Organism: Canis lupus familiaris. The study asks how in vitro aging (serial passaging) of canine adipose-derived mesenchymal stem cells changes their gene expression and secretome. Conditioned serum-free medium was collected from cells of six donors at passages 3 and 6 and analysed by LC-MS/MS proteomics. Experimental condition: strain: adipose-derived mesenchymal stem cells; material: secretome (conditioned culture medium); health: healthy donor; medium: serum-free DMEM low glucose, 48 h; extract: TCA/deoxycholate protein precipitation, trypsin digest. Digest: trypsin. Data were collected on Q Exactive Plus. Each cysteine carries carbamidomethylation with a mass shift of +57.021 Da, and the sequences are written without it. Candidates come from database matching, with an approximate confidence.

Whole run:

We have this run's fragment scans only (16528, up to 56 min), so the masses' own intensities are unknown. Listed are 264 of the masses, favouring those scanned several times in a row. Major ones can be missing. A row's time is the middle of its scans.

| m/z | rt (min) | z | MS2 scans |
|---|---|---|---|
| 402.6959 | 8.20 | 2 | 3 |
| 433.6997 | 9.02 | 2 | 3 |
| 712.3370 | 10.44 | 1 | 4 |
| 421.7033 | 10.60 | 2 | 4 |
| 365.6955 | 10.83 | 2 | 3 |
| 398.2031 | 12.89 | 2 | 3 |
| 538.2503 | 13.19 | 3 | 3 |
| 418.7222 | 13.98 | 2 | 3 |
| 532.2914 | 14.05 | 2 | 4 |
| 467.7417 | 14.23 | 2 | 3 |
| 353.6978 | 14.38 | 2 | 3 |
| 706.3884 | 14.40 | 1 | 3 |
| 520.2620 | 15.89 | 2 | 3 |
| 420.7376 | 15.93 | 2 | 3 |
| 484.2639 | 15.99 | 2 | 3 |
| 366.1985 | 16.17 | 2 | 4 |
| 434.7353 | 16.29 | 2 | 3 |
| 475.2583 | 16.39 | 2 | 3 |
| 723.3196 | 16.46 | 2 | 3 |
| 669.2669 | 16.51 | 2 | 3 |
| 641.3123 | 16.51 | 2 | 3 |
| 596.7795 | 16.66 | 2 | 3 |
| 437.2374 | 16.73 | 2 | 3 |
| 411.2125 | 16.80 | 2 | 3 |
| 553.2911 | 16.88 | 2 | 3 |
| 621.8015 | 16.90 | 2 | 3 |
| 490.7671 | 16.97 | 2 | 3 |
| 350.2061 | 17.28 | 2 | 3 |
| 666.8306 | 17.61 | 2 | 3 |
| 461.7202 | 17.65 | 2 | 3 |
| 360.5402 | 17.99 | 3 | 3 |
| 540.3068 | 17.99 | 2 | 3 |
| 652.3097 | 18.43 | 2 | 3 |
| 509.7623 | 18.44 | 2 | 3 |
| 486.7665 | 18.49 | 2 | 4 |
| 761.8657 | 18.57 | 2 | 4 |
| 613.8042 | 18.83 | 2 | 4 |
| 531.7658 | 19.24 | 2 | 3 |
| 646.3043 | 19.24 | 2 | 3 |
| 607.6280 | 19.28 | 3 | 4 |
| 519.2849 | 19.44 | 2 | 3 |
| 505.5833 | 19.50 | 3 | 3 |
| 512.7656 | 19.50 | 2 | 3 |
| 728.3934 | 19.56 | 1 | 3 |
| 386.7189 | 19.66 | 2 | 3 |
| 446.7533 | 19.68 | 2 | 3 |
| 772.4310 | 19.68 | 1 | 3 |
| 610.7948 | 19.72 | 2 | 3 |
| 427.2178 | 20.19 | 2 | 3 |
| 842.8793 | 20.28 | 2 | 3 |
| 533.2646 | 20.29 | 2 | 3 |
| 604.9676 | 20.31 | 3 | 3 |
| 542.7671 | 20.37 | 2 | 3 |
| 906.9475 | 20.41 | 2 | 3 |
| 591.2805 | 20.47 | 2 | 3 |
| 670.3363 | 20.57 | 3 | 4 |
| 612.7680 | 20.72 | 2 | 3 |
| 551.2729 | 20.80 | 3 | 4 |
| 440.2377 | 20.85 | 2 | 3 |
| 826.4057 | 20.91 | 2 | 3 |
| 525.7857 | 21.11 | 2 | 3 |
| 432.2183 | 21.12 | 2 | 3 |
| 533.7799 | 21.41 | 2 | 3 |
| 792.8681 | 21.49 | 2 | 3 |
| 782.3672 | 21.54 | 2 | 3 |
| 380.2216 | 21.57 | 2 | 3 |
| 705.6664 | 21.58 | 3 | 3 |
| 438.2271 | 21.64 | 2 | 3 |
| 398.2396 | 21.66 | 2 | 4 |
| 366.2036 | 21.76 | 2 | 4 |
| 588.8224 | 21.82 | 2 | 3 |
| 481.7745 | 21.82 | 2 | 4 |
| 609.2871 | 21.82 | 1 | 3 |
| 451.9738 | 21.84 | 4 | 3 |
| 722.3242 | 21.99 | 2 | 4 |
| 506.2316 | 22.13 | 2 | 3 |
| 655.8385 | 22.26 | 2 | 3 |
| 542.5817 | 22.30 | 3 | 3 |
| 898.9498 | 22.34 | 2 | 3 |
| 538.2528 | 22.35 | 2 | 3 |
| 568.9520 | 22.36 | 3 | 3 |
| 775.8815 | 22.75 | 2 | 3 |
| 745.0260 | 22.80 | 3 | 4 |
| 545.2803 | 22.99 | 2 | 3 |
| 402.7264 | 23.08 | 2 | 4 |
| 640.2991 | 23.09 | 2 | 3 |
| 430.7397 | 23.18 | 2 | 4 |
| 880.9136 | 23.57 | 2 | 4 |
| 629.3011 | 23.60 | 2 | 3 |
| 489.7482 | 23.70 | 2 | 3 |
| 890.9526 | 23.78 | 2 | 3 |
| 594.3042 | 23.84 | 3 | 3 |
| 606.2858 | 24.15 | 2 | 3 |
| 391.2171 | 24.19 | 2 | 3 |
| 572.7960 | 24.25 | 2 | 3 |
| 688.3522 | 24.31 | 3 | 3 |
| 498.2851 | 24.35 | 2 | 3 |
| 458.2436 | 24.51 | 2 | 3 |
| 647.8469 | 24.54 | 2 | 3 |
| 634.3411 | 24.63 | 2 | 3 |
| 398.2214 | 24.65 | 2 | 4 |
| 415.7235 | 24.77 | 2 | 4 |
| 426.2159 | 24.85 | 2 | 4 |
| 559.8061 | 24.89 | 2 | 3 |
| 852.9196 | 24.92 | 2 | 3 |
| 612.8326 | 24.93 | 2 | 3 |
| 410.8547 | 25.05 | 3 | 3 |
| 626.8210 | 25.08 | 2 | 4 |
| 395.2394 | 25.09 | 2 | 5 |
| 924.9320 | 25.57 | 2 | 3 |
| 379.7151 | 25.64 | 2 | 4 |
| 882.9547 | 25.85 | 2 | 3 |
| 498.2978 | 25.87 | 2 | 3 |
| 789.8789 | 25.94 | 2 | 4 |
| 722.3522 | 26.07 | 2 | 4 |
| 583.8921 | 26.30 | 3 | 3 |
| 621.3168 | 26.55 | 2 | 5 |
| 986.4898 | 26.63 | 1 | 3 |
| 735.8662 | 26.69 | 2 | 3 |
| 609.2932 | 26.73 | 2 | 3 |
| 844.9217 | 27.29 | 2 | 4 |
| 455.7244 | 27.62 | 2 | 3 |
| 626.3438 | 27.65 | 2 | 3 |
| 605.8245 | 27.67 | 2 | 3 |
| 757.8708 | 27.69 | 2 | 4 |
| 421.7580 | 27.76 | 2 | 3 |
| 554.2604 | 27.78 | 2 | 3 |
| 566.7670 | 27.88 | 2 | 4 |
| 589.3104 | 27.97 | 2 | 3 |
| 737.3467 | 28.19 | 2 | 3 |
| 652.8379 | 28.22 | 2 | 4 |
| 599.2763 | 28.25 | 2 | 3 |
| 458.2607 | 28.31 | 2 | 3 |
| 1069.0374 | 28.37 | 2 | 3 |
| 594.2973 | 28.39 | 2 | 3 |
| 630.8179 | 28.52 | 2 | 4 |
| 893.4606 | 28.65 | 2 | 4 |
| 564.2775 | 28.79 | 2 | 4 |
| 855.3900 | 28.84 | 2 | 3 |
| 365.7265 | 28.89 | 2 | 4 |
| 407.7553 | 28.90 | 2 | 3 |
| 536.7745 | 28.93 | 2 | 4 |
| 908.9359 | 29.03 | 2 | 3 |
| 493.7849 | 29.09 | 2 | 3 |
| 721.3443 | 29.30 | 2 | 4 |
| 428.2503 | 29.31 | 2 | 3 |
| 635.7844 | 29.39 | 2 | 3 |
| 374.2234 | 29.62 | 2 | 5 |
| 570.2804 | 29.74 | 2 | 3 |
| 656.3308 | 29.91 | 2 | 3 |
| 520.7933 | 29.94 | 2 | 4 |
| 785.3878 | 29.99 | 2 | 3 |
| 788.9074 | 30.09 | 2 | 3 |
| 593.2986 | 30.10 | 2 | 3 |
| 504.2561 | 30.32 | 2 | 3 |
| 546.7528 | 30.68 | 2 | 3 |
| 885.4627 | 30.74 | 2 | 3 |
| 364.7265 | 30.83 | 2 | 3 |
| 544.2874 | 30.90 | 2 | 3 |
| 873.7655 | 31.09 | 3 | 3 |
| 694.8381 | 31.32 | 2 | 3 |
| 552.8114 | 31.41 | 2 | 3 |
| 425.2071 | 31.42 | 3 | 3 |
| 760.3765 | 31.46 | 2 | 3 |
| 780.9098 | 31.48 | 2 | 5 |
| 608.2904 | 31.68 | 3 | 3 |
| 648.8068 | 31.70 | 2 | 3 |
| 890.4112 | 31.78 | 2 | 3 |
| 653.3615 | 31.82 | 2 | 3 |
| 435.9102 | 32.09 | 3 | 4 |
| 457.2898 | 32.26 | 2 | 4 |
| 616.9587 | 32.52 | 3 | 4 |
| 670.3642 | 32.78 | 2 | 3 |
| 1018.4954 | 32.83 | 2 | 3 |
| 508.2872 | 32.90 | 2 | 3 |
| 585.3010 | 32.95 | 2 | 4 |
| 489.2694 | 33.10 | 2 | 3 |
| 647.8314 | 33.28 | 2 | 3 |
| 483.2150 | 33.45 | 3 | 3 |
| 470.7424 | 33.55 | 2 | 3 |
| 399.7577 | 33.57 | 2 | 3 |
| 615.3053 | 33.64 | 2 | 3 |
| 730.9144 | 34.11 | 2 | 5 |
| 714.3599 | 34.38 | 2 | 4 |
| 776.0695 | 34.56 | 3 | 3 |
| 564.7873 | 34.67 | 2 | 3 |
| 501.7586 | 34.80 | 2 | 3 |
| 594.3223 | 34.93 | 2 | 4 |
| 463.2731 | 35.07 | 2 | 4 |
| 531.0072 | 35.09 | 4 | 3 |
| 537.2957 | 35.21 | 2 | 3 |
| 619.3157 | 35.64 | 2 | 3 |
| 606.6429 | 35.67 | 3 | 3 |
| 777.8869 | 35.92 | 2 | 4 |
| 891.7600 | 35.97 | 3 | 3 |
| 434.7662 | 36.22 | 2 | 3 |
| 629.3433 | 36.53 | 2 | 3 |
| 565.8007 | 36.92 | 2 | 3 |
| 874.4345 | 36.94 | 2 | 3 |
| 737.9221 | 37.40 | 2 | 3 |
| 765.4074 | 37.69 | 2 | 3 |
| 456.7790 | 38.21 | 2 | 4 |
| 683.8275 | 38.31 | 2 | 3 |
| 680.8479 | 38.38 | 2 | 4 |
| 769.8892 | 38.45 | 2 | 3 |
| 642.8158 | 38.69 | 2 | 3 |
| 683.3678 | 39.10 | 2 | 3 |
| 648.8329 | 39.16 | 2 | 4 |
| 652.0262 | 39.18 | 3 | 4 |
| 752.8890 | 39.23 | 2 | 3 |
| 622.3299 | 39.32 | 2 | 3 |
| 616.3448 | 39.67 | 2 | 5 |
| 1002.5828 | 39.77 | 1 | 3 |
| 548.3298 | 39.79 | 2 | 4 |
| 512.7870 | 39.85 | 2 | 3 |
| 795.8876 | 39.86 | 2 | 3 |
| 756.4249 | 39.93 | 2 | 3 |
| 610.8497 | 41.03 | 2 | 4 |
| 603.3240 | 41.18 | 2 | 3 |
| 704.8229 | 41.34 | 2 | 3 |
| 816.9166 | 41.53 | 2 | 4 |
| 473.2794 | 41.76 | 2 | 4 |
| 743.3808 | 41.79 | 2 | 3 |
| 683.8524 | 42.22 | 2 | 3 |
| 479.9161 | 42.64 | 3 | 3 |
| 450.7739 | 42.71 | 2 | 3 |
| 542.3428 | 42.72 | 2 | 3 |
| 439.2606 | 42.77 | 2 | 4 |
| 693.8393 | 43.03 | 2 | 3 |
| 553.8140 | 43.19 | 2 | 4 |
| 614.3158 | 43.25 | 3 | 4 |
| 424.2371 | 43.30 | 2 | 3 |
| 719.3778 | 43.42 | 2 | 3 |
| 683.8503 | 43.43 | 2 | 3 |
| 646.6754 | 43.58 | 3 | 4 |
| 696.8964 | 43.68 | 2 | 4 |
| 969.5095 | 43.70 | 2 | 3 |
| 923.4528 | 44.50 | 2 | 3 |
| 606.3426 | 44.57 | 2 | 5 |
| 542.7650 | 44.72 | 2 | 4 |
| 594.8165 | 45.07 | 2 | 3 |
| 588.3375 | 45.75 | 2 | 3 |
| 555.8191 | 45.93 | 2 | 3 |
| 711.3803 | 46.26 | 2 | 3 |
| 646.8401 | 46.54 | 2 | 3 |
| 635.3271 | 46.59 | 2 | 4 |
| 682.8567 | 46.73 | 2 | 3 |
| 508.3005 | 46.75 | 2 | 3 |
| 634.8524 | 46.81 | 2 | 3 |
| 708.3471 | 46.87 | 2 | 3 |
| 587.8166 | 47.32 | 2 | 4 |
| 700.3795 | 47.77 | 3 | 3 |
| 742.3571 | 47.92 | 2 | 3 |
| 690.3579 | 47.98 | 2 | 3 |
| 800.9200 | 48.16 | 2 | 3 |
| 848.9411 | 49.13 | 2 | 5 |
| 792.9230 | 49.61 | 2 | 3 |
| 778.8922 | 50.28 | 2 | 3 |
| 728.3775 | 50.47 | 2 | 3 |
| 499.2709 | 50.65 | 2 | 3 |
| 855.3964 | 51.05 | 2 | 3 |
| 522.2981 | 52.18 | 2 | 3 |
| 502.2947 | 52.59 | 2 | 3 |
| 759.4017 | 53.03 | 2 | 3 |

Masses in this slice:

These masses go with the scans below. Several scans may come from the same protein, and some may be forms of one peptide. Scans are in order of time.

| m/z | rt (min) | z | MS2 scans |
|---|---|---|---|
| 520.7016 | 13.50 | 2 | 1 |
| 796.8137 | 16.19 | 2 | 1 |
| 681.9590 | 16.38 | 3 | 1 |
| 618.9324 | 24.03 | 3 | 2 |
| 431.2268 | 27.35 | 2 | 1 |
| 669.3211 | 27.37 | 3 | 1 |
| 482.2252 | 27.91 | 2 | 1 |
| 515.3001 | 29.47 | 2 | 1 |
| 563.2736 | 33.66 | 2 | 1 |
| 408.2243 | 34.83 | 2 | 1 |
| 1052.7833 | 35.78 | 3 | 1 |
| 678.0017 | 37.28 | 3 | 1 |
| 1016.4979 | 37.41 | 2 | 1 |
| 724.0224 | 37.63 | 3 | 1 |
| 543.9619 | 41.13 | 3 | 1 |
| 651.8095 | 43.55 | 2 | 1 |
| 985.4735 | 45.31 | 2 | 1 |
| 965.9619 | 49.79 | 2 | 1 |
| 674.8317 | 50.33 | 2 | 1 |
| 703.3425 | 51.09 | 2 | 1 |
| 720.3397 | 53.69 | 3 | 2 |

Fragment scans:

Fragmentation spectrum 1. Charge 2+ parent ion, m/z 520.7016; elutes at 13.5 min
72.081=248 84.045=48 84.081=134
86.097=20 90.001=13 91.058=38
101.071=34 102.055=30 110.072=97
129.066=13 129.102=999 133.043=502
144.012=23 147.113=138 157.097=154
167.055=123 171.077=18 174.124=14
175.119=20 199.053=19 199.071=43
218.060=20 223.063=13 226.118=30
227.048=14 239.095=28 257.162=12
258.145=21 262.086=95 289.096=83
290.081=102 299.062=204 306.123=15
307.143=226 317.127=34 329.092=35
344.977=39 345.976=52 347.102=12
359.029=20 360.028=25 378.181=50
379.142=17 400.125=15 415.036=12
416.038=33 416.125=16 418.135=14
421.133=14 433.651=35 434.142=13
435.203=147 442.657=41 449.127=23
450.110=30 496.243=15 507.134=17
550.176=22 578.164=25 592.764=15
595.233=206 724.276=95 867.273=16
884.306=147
Candidate: GVCECGACK
Assignment confidence: almost certain, 99%
Other possibilities: none in contention
Source protein: Integrin beta (ITGB1, A0A8C0N387)
Fragment matches: imm. V = 72.081; imm. E-18 = 84.045; imm. K-17 = 84.081; int. GA-28 = 101.071; imm. E = 102.055; int. GA = 129.066; a2 = 129.102; imm. C(cam) = 133.043; y1 = 147.113; b2 = 157.097; int. CG = 218.060; int. CE-28 = 262.086; int. CGA = 289.096; int. CE = 290.081; y2 = 307.143; b3 = 317.127; int. ECG-18 = 329.092; int. ECG = 347.102; y3 = 378.181; y7-18^2 = 433.651; y7-17^2 = 434.142; y4 = 435.203; y7^2 = 442.657; int. CGAC = 449.127; int. CEC = 450.110; int. CECG = 507.134; y5 = 595.233; y6 = 724.276; y7-17 = 867.273; y7 = 884.306

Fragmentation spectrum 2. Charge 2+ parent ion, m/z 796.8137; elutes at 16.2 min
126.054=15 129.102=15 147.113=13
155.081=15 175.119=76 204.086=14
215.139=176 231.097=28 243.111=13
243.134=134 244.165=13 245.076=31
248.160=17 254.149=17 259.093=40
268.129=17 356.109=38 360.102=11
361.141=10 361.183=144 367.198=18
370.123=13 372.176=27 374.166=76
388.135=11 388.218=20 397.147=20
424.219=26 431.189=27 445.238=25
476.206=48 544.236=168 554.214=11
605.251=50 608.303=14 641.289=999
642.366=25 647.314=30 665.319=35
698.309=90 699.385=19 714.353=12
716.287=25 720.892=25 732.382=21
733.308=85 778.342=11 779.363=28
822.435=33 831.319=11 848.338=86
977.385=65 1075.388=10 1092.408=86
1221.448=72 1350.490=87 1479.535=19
Candidate: LEEEDEDQEDGER
Assignment confidence: almost certain, 99%
Other possibilities: none in contention
Source protein: Calpain-2 catalytic subunit (CAPN2, A0A8C0SUD0)
Fragment matches: y1 = 175.119; a2 = 215.139; b2 = 243.134; int. DED = 360.102; y3 = 361.183; int. EEE-18 = 370.123; b3 = 372.176; int. EEE = 388.135; y4 = 476.206; y5 = 605.251; y6-17 = 716.287; y6 = 733.308; y7 = 848.338; y8 = 977.385; y9-17 = 1075.388; y9 = 1092.408; y10 = 1221.448; y11 = 1350.490; y12 = 1479.535

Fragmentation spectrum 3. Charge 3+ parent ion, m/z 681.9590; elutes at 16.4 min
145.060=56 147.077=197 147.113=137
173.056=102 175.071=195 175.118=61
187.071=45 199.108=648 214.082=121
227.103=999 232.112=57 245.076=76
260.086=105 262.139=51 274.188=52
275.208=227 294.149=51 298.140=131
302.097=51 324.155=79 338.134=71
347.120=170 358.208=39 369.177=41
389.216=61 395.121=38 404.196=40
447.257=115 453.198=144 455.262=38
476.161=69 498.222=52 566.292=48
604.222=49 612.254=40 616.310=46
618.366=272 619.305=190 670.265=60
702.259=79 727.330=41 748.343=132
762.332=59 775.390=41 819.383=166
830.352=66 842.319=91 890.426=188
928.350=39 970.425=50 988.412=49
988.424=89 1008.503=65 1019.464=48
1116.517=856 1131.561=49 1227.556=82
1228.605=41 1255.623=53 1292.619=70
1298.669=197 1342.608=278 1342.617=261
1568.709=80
Candidate: SSGDEPEPEPEAAEGDGDKK
Assignment confidence: almost certain, 99%
Other possibilities: none in contention
Source protein: Heparin binding growth factor (HDGF, A0A8P0SKS9)
Fragment matches: int. SG = 145.060; a2 = 147.077; y1 = 147.113; int. GD = 173.056; b2 = 175.071; int. EG = 187.071; int. EP-28 = 199.108; b3-18 = 214.082; int. EP = 227.103; int. DE = 245.076; int. SGD = 260.086; y2 = 275.208; int. PEA = 298.140; int. GDE = 302.097; int. PEP = 324.155; b4 = 347.120; int. PEAA = 369.177; y4 = 447.257; int. EPEP = 453.198; b5 = 476.161; int. PEAAE = 498.222; y6 = 619.305; b7 = 702.259; y14-18^2 = 727.330; y7 = 748.343; y8 = 819.383; y9 = 890.426; b9 = 928.350; y10 = 1019.464; y11 = 1116.517; y12-18 = 1227.556; y13 = 1342.608; y15 = 1568.709

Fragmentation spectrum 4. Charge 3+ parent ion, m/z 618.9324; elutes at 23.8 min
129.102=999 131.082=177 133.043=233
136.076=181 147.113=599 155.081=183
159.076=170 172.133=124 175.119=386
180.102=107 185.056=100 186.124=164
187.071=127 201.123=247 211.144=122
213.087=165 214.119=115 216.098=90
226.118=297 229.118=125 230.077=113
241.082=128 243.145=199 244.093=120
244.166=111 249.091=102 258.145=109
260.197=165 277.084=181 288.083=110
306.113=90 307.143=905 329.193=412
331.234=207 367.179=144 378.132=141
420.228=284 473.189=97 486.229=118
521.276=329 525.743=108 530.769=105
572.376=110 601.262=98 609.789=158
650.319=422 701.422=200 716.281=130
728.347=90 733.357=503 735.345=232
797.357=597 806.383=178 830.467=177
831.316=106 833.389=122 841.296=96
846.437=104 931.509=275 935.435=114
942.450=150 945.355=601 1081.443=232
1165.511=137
Candidate: NKNEDDNDIM[Oxidation]ETLCK
Assignment confidence: almost certain, 99%
Other possibilities: none in contention
Source protein: Secreted frizzled-related protein 2 (SFRP2, Q863H1)
Fragment matches: y1-18 = 129.102; imm. C(cam) = 133.043; y1 = 147.113; b2-17 = 226.118; b2 = 243.145; y2 = 307.143; a3 = 329.193; int. M[Oxidation]ET = 378.132; y3 = 420.228; b4 = 486.229; y4 = 521.276; b5 = 601.262; y5 = 650.319; b6 = 716.281; y6-64 = 733.357; y6 = 797.357; y7-64 = 846.437; b8 = 945.355

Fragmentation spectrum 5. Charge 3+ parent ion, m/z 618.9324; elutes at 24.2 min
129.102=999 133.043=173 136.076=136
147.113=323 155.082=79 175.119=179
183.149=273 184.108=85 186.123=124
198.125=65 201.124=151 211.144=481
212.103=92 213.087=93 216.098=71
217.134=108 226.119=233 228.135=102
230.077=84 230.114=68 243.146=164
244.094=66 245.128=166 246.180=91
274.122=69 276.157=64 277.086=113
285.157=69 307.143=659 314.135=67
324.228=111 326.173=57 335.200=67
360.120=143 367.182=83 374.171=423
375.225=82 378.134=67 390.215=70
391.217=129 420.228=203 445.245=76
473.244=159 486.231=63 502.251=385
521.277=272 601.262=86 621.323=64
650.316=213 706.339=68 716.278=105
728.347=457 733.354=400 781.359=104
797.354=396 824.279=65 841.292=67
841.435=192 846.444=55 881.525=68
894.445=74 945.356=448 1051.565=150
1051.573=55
The same precursor as scan 4 and at about the same time. The peaks in common include that scan's b6, b8, y1, y2, y3, y4, y5 and y6.
Candidate: NKNEDDNDIM[Oxidation]ETLCK
Assignment confidence: almost certain, 99%
Other possibilities: none in contention
Source protein: Secreted frizzled-related protein 2 (SFRP2, Q863H1)
Fragment matches: y1-18 = 129.102; imm. C(cam) = 133.043; y1 = 147.113; b2-17 = 226.119; b2 = 243.146; y2 = 307.143; int. M[Oxidation]ET-18 = 360.120; int. M[Oxidation]ET = 378.134; y3 = 420.228; b4 = 486.231; y4 = 521.277; b5 = 601.262; y5 = 650.316; b6 = 716.278; y6-64 = 733.354; y6 = 797.354; y7-64 = 846.444; b8 = 945.356

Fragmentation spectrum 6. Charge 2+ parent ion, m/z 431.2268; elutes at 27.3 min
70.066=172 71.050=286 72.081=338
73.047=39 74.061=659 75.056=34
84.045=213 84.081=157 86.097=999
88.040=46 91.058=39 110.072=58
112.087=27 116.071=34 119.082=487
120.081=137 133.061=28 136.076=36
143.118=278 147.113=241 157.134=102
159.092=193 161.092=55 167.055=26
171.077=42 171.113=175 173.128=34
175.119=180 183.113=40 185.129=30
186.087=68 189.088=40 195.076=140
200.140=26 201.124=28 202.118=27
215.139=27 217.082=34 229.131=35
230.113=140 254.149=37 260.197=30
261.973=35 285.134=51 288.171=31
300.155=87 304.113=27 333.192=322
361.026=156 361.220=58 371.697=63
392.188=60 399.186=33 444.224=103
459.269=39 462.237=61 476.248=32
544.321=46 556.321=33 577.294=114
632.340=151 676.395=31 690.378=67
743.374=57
Candidate: TQGIEWK
Assignment confidence: highly likely, 95%
Other possibilities: none in contention
Source protein: Calpain-2 catalytic subunit (CAPN2, A0A8C0SUD0)
Fragment matches: a1 = 74.061; imm. E-18 = 84.045; imm. K-17 = 84.081; imm. L/I = 86.097; y1 = 147.113; imm. W = 159.092; int. QG = 186.087; a2 = 202.118; b2 = 230.113; int. GIE = 300.155; y2 = 333.192; y6-18^2 = 371.697; y3-18 = 444.224; y3 = 462.237; y5 = 632.340; y6-17 = 743.374
Probably mixed in: GIITDSVR, charge 2, m/z 430.75; its peaks: b2 = 171.113; y1 = 175.119; y3 = 361.220; y4 = 476.248; y5 = 577.294; y6 = 690.378

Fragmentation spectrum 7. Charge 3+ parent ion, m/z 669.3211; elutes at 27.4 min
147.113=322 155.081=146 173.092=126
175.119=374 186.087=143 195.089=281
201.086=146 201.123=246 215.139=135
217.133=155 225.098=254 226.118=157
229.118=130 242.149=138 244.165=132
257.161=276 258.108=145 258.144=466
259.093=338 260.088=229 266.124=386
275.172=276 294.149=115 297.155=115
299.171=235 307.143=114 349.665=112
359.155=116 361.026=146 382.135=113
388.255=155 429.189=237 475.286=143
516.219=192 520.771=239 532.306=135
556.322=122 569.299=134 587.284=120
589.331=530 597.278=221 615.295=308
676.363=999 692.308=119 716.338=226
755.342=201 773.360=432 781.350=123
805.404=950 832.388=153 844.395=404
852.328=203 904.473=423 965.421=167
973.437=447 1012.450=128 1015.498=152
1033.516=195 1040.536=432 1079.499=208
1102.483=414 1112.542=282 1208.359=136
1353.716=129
Candidate: GHAYSVTGAEEVESGGSLQK
Assignment confidence: almost certain, 99%
Other possibilities: none in contention
Source protein: Calpain-2 catalytic subunit (CAPN2, A0A8C0SUD0)
Fragment matches: y1 = 147.113; int. AE-28 = 173.092; b2 = 195.089; int. AE = 201.086; int. VT = 201.123; int. EV = 229.118; int. LQ = 242.149; y2-18 = 257.161; int. GAE = 258.108; y2-17 = 258.144; int. EE = 259.093; b3 = 266.124; y2 = 275.172; b7-18^2 = 349.665; int. TGAE = 359.155; y3 = 388.255; b4 = 429.189; y4 = 475.286; b5 = 516.219; y5 = 532.306; y6 = 589.331; b6-18 = 597.278; b6 = 615.295; y7 = 676.363; b7 = 716.338; b8-18 = 755.342; b8 = 773.360; y8 = 805.404; b9 = 844.395; y9 = 904.473; b10 = 973.437; y10-18 = 1015.498; y10 = 1033.516; b11 = 1102.483

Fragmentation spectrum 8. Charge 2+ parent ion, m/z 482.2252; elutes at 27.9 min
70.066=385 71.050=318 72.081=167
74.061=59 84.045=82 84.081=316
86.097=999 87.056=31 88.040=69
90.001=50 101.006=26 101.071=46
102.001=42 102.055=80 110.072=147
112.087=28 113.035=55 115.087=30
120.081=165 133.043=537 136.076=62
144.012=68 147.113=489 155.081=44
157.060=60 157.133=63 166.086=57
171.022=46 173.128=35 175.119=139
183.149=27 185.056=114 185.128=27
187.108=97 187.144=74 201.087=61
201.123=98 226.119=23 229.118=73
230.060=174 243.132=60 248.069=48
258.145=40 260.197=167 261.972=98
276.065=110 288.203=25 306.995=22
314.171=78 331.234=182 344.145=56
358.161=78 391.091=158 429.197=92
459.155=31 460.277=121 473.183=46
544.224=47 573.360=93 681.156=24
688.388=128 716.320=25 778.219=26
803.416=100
Candidate: CDDLEALK
Assignment confidence: almost certain, 99%
Other possibilities: none in contention
Source protein: Integrin beta (ITGB1, A0A8C0N387)
Fragment matches: imm. E-18 = 84.045; imm. K-17 = 84.081; imm. L/I = 86.097; imm. D = 88.040; imm. E = 102.055; a1 = 133.043; y1 = 147.113; int. AL-28 = 157.133; int. AL = 185.128; int. EA = 201.087; int. DL-28 = 201.123; int. DL = 229.118; int. LE = 243.132; a2 = 248.069; y2 = 260.197; b2 = 276.065; int. LEA = 314.171; y3 = 331.234; int. DDL = 344.145; int. DLE = 358.161; b3 = 391.091; int. DLEA = 429.197; y4 = 460.277; y5 = 573.360; y6 = 688.388; y7 = 803.416

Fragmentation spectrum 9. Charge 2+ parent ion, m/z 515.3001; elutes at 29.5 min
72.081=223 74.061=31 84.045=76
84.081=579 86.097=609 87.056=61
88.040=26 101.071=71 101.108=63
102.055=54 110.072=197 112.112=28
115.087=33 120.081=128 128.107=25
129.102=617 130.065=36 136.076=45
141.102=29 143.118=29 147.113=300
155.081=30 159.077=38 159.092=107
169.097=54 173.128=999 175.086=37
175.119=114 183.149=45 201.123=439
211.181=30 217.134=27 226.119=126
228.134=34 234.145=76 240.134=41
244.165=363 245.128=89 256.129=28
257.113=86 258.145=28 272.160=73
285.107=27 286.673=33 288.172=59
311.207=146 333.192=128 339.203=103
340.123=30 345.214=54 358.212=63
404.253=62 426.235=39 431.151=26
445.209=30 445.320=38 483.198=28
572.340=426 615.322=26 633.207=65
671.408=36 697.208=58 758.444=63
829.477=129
Candidate: SLASVPAGISK
Assignment confidence: almost certain, 99%
Other possibilities: none in contention
Source protein: Matrix remodeling associated 5 (MXRA5, A0A8I3PQ72)
Fragment matches: imm. V = 72.081; imm. K-17 = 84.081; imm. L/I = 86.097; imm. K = 101.108; y1-18 = 129.102; int. PA-28 = 141.102; y1 = 147.113; int. AS = 159.077; int. PA = 169.097; a2 = 173.128; b2 = 201.123; int. PAG = 226.119; y2 = 234.145; int. ASV-18 = 240.134; a3 = 244.165; int. ASV = 258.145; b3 = 272.160; y6^2 = 286.673; int. PAGI = 339.203; y4 = 404.253; int. PAGIS = 426.235; y6 = 572.340; y7 = 671.408; y8 = 758.444; y9 = 829.477

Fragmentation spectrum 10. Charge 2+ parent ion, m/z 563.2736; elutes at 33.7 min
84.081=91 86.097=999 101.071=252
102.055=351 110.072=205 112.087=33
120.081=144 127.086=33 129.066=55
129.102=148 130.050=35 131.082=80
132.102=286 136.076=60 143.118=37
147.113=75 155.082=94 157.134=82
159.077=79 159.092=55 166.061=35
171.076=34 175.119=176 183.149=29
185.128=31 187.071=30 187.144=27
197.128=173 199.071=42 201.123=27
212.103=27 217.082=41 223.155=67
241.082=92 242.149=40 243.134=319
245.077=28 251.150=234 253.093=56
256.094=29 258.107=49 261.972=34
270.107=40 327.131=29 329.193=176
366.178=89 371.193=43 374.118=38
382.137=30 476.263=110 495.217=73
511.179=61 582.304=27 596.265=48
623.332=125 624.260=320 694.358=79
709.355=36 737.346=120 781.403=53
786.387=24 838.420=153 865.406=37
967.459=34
Candidate: ASEGSAFFPGR
Assignment confidence: highly likely, 90%
Other possibilities: none in contention
Source protein: Phenylalanine--tRNA ligase beta subunit (FARSB, A0A8C0SAG4)
Fragment matches: imm. E = 102.055; imm. R-17 = 112.087; imm. F = 120.081; a2 = 131.082; b2 = 159.077; y1 = 175.119; b3-18 = 270.107; b4-18 = 327.131; y3 = 329.193; y4 = 476.263; y5 = 623.332; y7 = 781.403; y8 = 838.420; y9 = 967.459

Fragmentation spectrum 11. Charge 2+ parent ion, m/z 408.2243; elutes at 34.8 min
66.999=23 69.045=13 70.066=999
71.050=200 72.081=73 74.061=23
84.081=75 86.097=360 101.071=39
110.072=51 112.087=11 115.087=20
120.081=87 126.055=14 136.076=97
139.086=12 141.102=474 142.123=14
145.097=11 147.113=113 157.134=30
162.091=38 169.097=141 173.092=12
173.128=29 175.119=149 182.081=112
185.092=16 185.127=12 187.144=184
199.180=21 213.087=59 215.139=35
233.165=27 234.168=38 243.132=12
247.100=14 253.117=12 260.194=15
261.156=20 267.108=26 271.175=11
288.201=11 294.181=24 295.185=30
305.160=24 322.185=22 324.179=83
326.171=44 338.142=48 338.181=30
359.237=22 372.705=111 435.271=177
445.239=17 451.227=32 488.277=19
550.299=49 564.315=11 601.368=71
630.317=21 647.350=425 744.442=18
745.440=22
Candidate: APPDLFR
Assignment confidence: almost certain, 99%
Other possibilities: none in contention
Source protein: Calpain-2 catalytic subunit (CAPN2, A0A8C0SUD0)
Fragment matches: imm. P = 70.066; imm. L/I = 86.097; imm. R-17 = 112.087; imm. F = 120.081; a2 = 141.102; b2 = 169.097; y1 = 175.119; int. PD-28 = 185.092; int. PD = 213.087; y2-17 = 305.160; y2 = 322.185; y5^2 = 324.179; int. PDL = 326.171; y6^2 = 372.705; y3 = 435.271; y4 = 550.299; y5 = 647.350

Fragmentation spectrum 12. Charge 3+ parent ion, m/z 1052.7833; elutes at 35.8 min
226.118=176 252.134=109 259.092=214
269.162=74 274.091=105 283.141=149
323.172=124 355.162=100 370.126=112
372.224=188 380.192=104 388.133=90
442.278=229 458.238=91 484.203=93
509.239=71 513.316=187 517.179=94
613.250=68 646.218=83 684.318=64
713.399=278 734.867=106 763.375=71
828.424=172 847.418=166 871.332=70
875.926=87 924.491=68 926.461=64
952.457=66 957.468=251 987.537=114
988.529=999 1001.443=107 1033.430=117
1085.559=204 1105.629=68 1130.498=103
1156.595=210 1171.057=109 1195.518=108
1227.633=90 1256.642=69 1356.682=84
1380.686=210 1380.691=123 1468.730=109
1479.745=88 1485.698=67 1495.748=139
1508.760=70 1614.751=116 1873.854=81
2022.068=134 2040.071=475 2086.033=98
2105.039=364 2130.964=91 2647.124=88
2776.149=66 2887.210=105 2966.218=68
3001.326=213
Candidate: GPPQEEEEEEEEEEEEAAKEDAEAPGIR with an M+1 precursor
Assignment confidence: almost certain, 99%
Other possibilities: none in contention
Source protein: Heparin binding growth factor (HDGF, A0A8P0SKS9)
Fragment matches: int. APG = 226.118; b3 = 252.134; int. PPQ = 323.172; int. PQE = 355.162; int. EEE-18 = 370.126; b4 = 380.192; int. EEE = 388.133; y4 = 442.278; int. PQEE = 484.203; b5 = 509.239; y5 = 513.316; int. EEEE = 517.179; int. PQEEE = 613.250; y7 = 713.399; y8 = 828.424; y9 = 957.468; y18^2 = 1001.443; y10 = 1085.559; y20^2 = 1130.498; y11 = 1156.595; y12 = 1227.633; y13 = 1356.682; y14 = 1485.698; y15 = 1614.751; y19 = 2130.964; y23 = 2647.124; y24 = 2776.149; y25-17 = 2887.210

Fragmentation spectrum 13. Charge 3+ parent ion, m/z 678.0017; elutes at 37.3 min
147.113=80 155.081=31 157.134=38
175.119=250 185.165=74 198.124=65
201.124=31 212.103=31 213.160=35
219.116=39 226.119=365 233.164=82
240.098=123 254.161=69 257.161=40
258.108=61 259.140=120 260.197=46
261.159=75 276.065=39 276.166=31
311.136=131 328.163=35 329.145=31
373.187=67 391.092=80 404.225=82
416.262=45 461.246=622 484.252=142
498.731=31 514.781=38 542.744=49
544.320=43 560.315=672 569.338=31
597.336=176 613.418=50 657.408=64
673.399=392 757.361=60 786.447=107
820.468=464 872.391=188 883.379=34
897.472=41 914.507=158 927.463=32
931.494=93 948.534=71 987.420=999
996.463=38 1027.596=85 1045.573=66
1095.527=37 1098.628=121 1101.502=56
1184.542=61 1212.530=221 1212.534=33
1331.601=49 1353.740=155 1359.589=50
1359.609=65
Candidate: RPTEICDDPQFIVGGATR
Assignment confidence: almost certain, 99%
Other possibilities: none in contention
Source protein: Calpain-2 catalytic subunit (CAPN2, A0A8C0SUD0)
Fragment matches: y1 = 175.119; int. IV-28 = 185.165; int. PQ-28 = 198.124; int. IV = 213.160; int. PQ = 226.119; int. FI-28 = 233.164; b2 = 254.161; y2-17 = 259.140; int. FI = 261.159; int. CD = 276.065; y2 = 276.166; int. PQF = 373.187; int. CDD = 391.092; y4 = 404.225; y5 = 461.246; b4 = 484.252; y10-17^2 = 514.781; b9^2 = 542.744; y6 = 560.315; a5 = 569.338; b5 = 597.336; y7 = 673.399; b6 = 757.361; y8 = 820.468; b7 = 872.391; y9-17 = 931.494; y9 = 948.534; b8 = 987.420; y10 = 1045.573; a10 = 1184.542; b10 = 1212.530; a11 = 1331.601; b11 = 1359.609

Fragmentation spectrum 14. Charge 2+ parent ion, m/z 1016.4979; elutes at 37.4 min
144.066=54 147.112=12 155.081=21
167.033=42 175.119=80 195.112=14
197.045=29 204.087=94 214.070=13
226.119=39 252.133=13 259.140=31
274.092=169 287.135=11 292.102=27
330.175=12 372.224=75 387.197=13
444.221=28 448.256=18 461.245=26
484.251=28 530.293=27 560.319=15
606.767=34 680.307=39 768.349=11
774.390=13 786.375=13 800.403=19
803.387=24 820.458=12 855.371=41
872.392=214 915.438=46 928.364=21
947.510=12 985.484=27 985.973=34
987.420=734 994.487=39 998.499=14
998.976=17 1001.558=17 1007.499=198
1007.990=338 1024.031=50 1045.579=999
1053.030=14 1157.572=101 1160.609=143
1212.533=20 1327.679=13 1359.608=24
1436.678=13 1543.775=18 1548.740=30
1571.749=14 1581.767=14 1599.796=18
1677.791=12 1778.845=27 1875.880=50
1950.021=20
Same neutral mass as scan 13, in a different charge state and at about the same time. The peaks in common include that scan's b8, b10, b11, y1, y5, y6, y8 and y10.
Candidate: RPTEICDDPQFIVGGATR
Assignment confidence: almost certain, 99%
Other possibilities: none in contention
Source protein: Calpain-2 catalytic subunit (CAPN2, A0A8C0SUD0)
Fragment matches: y1 = 175.119; int. PQ = 226.119; y2-17 = 259.140; int. GGAT = 287.135; y3-17 = 330.175; y4-17 = 387.197; y5-17 = 444.221; y5 = 461.245; b4 = 484.251; y6 = 560.319; b10^2 = 606.767; b11^2 = 680.307; b13^2 = 786.375; y8 = 820.458; b7-17 = 855.371; b7 = 872.392; b8 = 987.420; parent-18^2 = 1007.499; parent-17^2 = 1007.990; y10 = 1045.579; y11 = 1160.609; b10 = 1212.533; b11 = 1359.608; y14 = 1548.740; b13 = 1571.749; y15 = 1677.791; y16 = 1778.845; y17 = 1875.880

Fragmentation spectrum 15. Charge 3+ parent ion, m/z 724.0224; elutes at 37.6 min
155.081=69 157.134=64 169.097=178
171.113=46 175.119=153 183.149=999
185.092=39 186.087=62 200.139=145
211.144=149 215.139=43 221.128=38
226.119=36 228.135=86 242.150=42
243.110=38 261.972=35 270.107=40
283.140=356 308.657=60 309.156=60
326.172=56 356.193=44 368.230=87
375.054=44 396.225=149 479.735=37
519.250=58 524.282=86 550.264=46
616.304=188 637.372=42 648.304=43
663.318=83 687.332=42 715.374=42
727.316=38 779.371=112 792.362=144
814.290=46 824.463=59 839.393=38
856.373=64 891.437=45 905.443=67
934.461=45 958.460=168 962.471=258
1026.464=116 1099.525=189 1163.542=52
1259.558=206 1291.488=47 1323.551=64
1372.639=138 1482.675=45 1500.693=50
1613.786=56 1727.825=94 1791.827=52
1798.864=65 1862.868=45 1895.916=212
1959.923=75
Candidate: PIPANLQLCHGIEYQNM[Oxidation]R
Assignment confidence: almost certain, 99%
Other possibilities: none in contention
Source protein: Secreted frizzled-related protein 2 (SFRP2, Q863H1)
Fragment matches: y1 = 175.119; a2 = 183.149; b2 = 211.144; int. PAN = 283.140; int. NLQ = 356.193; int. IPAN = 396.225; int. PANLQ = 524.282; y5-64 = 663.318; y5 = 727.316; y6-64 = 792.362; y13^2 = 839.393; y6 = 856.373; y7-64 = 905.443; y8-64 = 962.471; y8 = 1026.464; y9-64 = 1099.525; y9 = 1163.542; y10-64 = 1259.558; y10 = 1323.551; y11-64 = 1372.639; y12-64 = 1500.693; y13-64 = 1613.786; y14-64 = 1727.825; y14 = 1791.827; y15-64 = 1798.864; y15 = 1862.868; y16-64 = 1895.916; y16 = 1959.923

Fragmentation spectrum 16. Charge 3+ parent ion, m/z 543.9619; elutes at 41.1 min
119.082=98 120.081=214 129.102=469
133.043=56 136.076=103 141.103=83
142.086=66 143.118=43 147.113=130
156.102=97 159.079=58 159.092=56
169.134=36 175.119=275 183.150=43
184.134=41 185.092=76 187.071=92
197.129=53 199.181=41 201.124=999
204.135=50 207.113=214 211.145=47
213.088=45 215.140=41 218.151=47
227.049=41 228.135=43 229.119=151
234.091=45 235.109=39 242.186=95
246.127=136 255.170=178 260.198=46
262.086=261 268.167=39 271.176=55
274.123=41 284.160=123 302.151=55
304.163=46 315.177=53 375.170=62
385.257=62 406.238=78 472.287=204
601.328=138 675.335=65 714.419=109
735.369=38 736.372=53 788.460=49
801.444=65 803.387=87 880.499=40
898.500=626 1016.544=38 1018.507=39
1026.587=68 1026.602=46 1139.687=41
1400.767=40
Candidate: DITCLKPSIESPLR with an M+1 precursor
Assignment confidence: almost certain, 99%
Other possibilities: none in contention
Source protein: Matrix remodeling associated 5 (MXRA5, A0A8I3PQ72)
Fragment matches: imm. C(cam) = 133.043; y1 = 175.119; int. PL-28 = 183.150; int. PS = 185.092; int. IT-18 = 197.129; a2 = 201.124; int. PL = 211.145; int. IT = 215.140; y4-17^2 = 228.135; b2 = 229.119; int. TC-28 = 234.091; int. LK = 242.186; int. CL-28 = 246.127; int. TC = 262.086; y2-17 = 271.176; int. CL = 274.123; int. ITC = 375.170; y3 = 385.257; y4 = 472.287; y5 = 601.328; y6 = 714.419; y7 = 801.444; y8-18 = 880.499; y8 = 898.500; y9 = 1026.587; y10 = 1139.687; y12 = 1400.767

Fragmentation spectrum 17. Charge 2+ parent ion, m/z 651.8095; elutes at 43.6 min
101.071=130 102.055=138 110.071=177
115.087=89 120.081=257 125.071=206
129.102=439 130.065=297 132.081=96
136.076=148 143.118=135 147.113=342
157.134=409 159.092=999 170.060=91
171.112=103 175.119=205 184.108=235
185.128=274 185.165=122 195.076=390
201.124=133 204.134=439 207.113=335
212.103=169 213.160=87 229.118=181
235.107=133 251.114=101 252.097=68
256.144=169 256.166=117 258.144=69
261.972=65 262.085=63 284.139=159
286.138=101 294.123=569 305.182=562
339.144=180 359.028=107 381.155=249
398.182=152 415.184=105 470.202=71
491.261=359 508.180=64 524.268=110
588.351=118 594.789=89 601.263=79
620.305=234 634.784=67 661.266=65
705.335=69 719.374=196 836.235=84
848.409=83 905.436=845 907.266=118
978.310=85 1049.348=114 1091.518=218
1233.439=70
Candidate: NPWGEVEWTGK
Assignment confidence: almost certain, 99%
Other possibilities: none in contention
Source protein: Calpain-2 catalytic subunit (CAPN2, A0A8C0SUD0)
Fragment matches: imm. E = 102.055; y1-18 = 129.102; y1 = 147.113; imm. W = 159.092; a2 = 184.108; b2-17 = 195.076; int. EV-28 = 201.124; y2 = 204.134; b2 = 212.103; int. EV = 229.118; int. PW-28 = 256.144; int. PW = 284.139; int. GEV = 286.138; y3 = 305.182; b3-17 = 381.155; b3 = 398.182; int. GEVE = 415.184; int. PWGE = 470.202; y4 = 491.261; y10^2 = 594.789; y5 = 620.305; y6 = 719.374; y7 = 848.409; y8 = 905.436; y9 = 1091.518

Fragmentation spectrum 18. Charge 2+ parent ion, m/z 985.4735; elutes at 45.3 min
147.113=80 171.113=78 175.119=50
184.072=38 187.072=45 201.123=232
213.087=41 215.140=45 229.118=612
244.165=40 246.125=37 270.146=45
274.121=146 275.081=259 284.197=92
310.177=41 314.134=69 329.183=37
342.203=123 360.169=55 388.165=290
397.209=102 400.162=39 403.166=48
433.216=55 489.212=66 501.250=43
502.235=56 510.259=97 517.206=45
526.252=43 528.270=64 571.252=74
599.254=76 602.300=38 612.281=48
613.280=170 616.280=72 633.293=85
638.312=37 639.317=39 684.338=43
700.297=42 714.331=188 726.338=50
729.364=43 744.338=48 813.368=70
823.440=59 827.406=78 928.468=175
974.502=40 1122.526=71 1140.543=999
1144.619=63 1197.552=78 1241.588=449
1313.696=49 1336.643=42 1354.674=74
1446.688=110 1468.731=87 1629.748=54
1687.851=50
Candidate: VEICNLTPDTLTSESYK
Assignment confidence: almost certain, 99%
Other possibilities: none in contention
Source protein: Calpain-2 catalytic subunit (CAPN2, A0A8C0SUD0)
Fragment matches: y1 = 147.113; a2 = 201.123; int. PD = 213.087; int. LT = 215.140; b2 = 229.118; int. IC-28 = 246.125; int. IC = 274.121; int. CN = 275.081; y2 = 310.177; int. TPD = 314.134; int. NLT = 329.183; b3 = 342.203; int. ICN = 388.165; y3 = 397.209; int. EIC = 403.166; int. CNLT = 489.212; int. ICNL = 501.250; b4 = 502.235; int. EICN = 517.206; y4 = 526.252; int. PDTLT = 528.270; b5-17 = 599.254; y5 = 613.280; b5 = 616.280; y6 = 714.331; y13-17^2 = 726.338; b6 = 729.364; y7 = 827.406; y8 = 928.468; y10-18 = 1122.526; y10 = 1140.543; y11 = 1241.588; y12 = 1354.674; y13 = 1468.731

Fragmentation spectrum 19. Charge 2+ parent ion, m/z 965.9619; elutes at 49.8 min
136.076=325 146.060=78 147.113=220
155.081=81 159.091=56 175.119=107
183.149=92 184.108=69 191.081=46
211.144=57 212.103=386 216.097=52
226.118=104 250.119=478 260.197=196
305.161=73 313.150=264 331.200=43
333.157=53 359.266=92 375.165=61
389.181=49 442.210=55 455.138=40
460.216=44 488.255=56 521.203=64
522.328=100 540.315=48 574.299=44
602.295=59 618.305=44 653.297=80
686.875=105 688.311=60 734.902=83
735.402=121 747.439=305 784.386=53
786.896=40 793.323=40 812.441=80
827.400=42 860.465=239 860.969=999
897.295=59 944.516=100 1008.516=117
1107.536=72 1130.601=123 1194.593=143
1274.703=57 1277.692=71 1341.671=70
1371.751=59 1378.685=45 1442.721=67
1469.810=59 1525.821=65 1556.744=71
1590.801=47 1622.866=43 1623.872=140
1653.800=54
Candidate: NYPNTFWM[Oxidation]NPQYVIK
Assignment confidence: almost certain, 99%
Other possibilities: none in contention
Source protein: Calpain-2 catalytic subunit (CAPN2, A0A8C0SUD0)
Fragment matches: imm. Y = 136.076; y1 = 147.113; imm. W = 159.091; a2 = 250.119; y2 = 260.197; int. PNT = 313.150; y3 = 359.266; b3 = 375.165; int. PQY = 389.181; int. PNTF = 460.216; y4 = 522.328; y6 = 747.439; y13^2 = 827.400; y8-64 = 944.516; y8 = 1008.516; y9-64 = 1130.601; y9 = 1194.593; y10 = 1341.671; y11 = 1442.721; y12 = 1556.744; y13 = 1653.800

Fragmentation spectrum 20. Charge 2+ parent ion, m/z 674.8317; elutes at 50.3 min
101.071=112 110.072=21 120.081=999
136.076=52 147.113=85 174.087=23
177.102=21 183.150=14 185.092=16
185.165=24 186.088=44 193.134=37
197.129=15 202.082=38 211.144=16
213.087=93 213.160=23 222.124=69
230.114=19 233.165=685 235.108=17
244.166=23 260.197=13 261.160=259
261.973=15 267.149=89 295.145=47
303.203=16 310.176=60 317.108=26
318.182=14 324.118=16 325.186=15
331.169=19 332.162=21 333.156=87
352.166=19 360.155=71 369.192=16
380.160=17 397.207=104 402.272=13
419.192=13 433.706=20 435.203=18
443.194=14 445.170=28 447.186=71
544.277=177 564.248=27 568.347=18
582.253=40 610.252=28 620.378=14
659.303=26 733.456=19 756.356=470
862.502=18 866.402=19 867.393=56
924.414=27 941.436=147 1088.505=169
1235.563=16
Candidate: LFFGQPDFSYK
Assignment confidence: almost certain, 99%
Other possibilities: none in contention
Source protein: Secreted frizzled-related protein 2 (SFRP2, Q863H1)
Fragment matches: imm. Q = 101.071; imm. F = 120.081; imm. Y = 136.076; y1 = 147.113; int. PD-28 = 185.092; int. GQ = 186.088; int. PD = 213.087; a2 = 233.165; int. FS = 235.108; b2 = 261.160; int. FF-28 = 267.149; int. FF = 295.145; y2 = 310.176; int. FGQ = 333.156; int. FFG = 352.166; int. PDF = 360.155; y3 = 397.207; y7-18^2 = 433.706; int. PDFS = 447.186; y4 = 544.277; int. PDFSY = 610.252; y5 = 659.303; y6 = 756.356; y7-18 = 866.402; y7-17 = 867.393; y8-17 = 924.414; y8 = 941.436; y9 = 1088.505; y10 = 1235.563

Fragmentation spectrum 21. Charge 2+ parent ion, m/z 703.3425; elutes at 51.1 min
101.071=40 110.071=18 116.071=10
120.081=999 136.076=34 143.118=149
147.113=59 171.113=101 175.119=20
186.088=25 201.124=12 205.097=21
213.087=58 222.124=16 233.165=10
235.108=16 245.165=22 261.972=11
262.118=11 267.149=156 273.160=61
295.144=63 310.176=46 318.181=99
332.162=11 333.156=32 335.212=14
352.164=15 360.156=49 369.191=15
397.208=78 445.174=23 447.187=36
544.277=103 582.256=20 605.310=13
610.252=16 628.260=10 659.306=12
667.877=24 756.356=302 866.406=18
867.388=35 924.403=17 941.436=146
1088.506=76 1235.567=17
Relative to scan 20, the neutral mass is about 57.02 Da heavier. Shared peaks include that scan's y2, y3, y4, y5, y6, y8, y9 and y10. Shifted by that mass: scan 20's b2 to 318.181 (b3 here).
Candidate: GLFFGQPDFSYK
Assignment confidence: almost certain, 99%
Other possibilities: none in contention
Source protein: Secreted frizzled-related protein 2 (SFRP2, Q863H1)
Fragment matches: imm. Q = 101.071; imm. F = 120.081; imm. Y = 136.076; a2 = 143.118; y1 = 147.113; b2 = 171.113; int. GQ = 186.088; int. FG = 205.097; int. PD = 213.087; int. FS = 235.108; int. FF-28 = 267.149; int. FF = 295.144; y2 = 310.176; b3 = 318.181; int. FGQ = 333.156; int. FFG = 352.164; int. PDF = 360.156; y3 = 397.208; int. PDFS = 447.187; y4 = 544.277; int. PDFSY = 610.252; y5 = 659.306; y6 = 756.356; y7-18 = 866.406; y7-17 = 867.388; y8-17 = 924.403; y8 = 941.436; y9 = 1088.506; y10 = 1235.567

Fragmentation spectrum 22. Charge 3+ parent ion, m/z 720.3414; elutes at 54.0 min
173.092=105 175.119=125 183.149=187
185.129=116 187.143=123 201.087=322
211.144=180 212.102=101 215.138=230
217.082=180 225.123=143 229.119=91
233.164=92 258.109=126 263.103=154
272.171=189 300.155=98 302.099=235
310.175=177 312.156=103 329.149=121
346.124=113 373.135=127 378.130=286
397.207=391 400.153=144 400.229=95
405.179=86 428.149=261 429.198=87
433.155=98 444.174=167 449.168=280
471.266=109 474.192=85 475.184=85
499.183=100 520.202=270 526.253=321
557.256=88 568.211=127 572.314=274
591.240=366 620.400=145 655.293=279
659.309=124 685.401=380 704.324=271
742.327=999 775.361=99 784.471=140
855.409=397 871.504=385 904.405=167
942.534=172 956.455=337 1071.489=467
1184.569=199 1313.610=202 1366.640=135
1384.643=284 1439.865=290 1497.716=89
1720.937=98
Candidate: unknown

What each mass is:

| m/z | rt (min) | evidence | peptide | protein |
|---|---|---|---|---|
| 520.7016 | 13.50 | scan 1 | GVCECGACK | ITGB1 |
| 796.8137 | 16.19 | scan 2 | LEEEDEDQEDGER | CAPN2 |
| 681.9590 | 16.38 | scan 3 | SSGDEPEPEPEAAEGDGDKK | HDGF |
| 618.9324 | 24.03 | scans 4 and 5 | NKNEDDNDIM[Oxidation]ETLCK | SFRP2 |
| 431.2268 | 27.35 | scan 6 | TQGIEWK | CAPN2 |
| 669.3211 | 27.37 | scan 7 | GHAYSVTGAEEVESGGSLQK | CAPN2 |
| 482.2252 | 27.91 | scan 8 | CDDLEALK | ITGB1 |
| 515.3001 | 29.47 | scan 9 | SLASVPAGISK | MXRA5 |
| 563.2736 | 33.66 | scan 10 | ASEGSAFFPGR | FARSB |
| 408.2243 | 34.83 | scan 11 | APPDLFR | CAPN2 |
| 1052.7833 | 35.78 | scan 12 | GPPQEEEEEEEEEEEEAAKEDAEAPGIR with an M+1 precursor | HDGF |
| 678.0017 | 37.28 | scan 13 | RPTEICDDPQFIVGGATR | CAPN2 |
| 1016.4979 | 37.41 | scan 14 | RPTEICDDPQFIVGGATR | CAPN2 |
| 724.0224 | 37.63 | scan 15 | PIPANLQLCHGIEYQNM[Oxidation]R | SFRP2 |
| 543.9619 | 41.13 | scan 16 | DITCLKPSIESPLR with an M+1 precursor | MXRA5 |
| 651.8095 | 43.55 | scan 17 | NPWGEVEWTGK | CAPN2 |
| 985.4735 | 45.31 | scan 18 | VEICNLTPDTLTSESYK | CAPN2 |
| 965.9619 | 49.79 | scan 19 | NYPNTFWM[Oxidation]NPQYVIK | CAPN2 |
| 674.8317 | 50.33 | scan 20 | LFFGQPDFSYK | SFRP2 |
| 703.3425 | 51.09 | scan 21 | GLFFGQPDFSYK | SFRP2 |
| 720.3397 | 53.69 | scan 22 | not assigned | - |

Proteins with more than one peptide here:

- Scans 1 and 8: 2 peptides of Integrin beta (ITGB1, A0A8C0N387). These scans cover residues 64-71 and 611-619 of its 801 residues.
- Scans 2, 6, 7, 11, 13, 14, 17, 18 and 19: 8 peptides of Calpain-2 catalytic subunit (CAPN2, A0A8C0SUD0). These scans cover residues 70-94, 220-226, 261-280, 286-296, 338-354 and 376-403 of its 700 residues.
- Scans 3 and 12: 2 peptides of Heparin binding growth factor (HDGF, A0A8P0SKS9). These scans cover residues 107-126 and 209-236 of its 295 residues.
- Scans 4, 5, 15, 20 and 21: 4 peptides of Secreted frizzled-related protein 2 (SFRP2, Q863H1). These scans cover residues 24-35, 41-58 and 176-190 of its 294 residues.
- Scans 9 and 16: 2 peptides of Matrix remodeling associated 5 (MXRA5, A0A8I3PQ72). These scans cover residues 51-61 and 278-291 of its 2833 residues.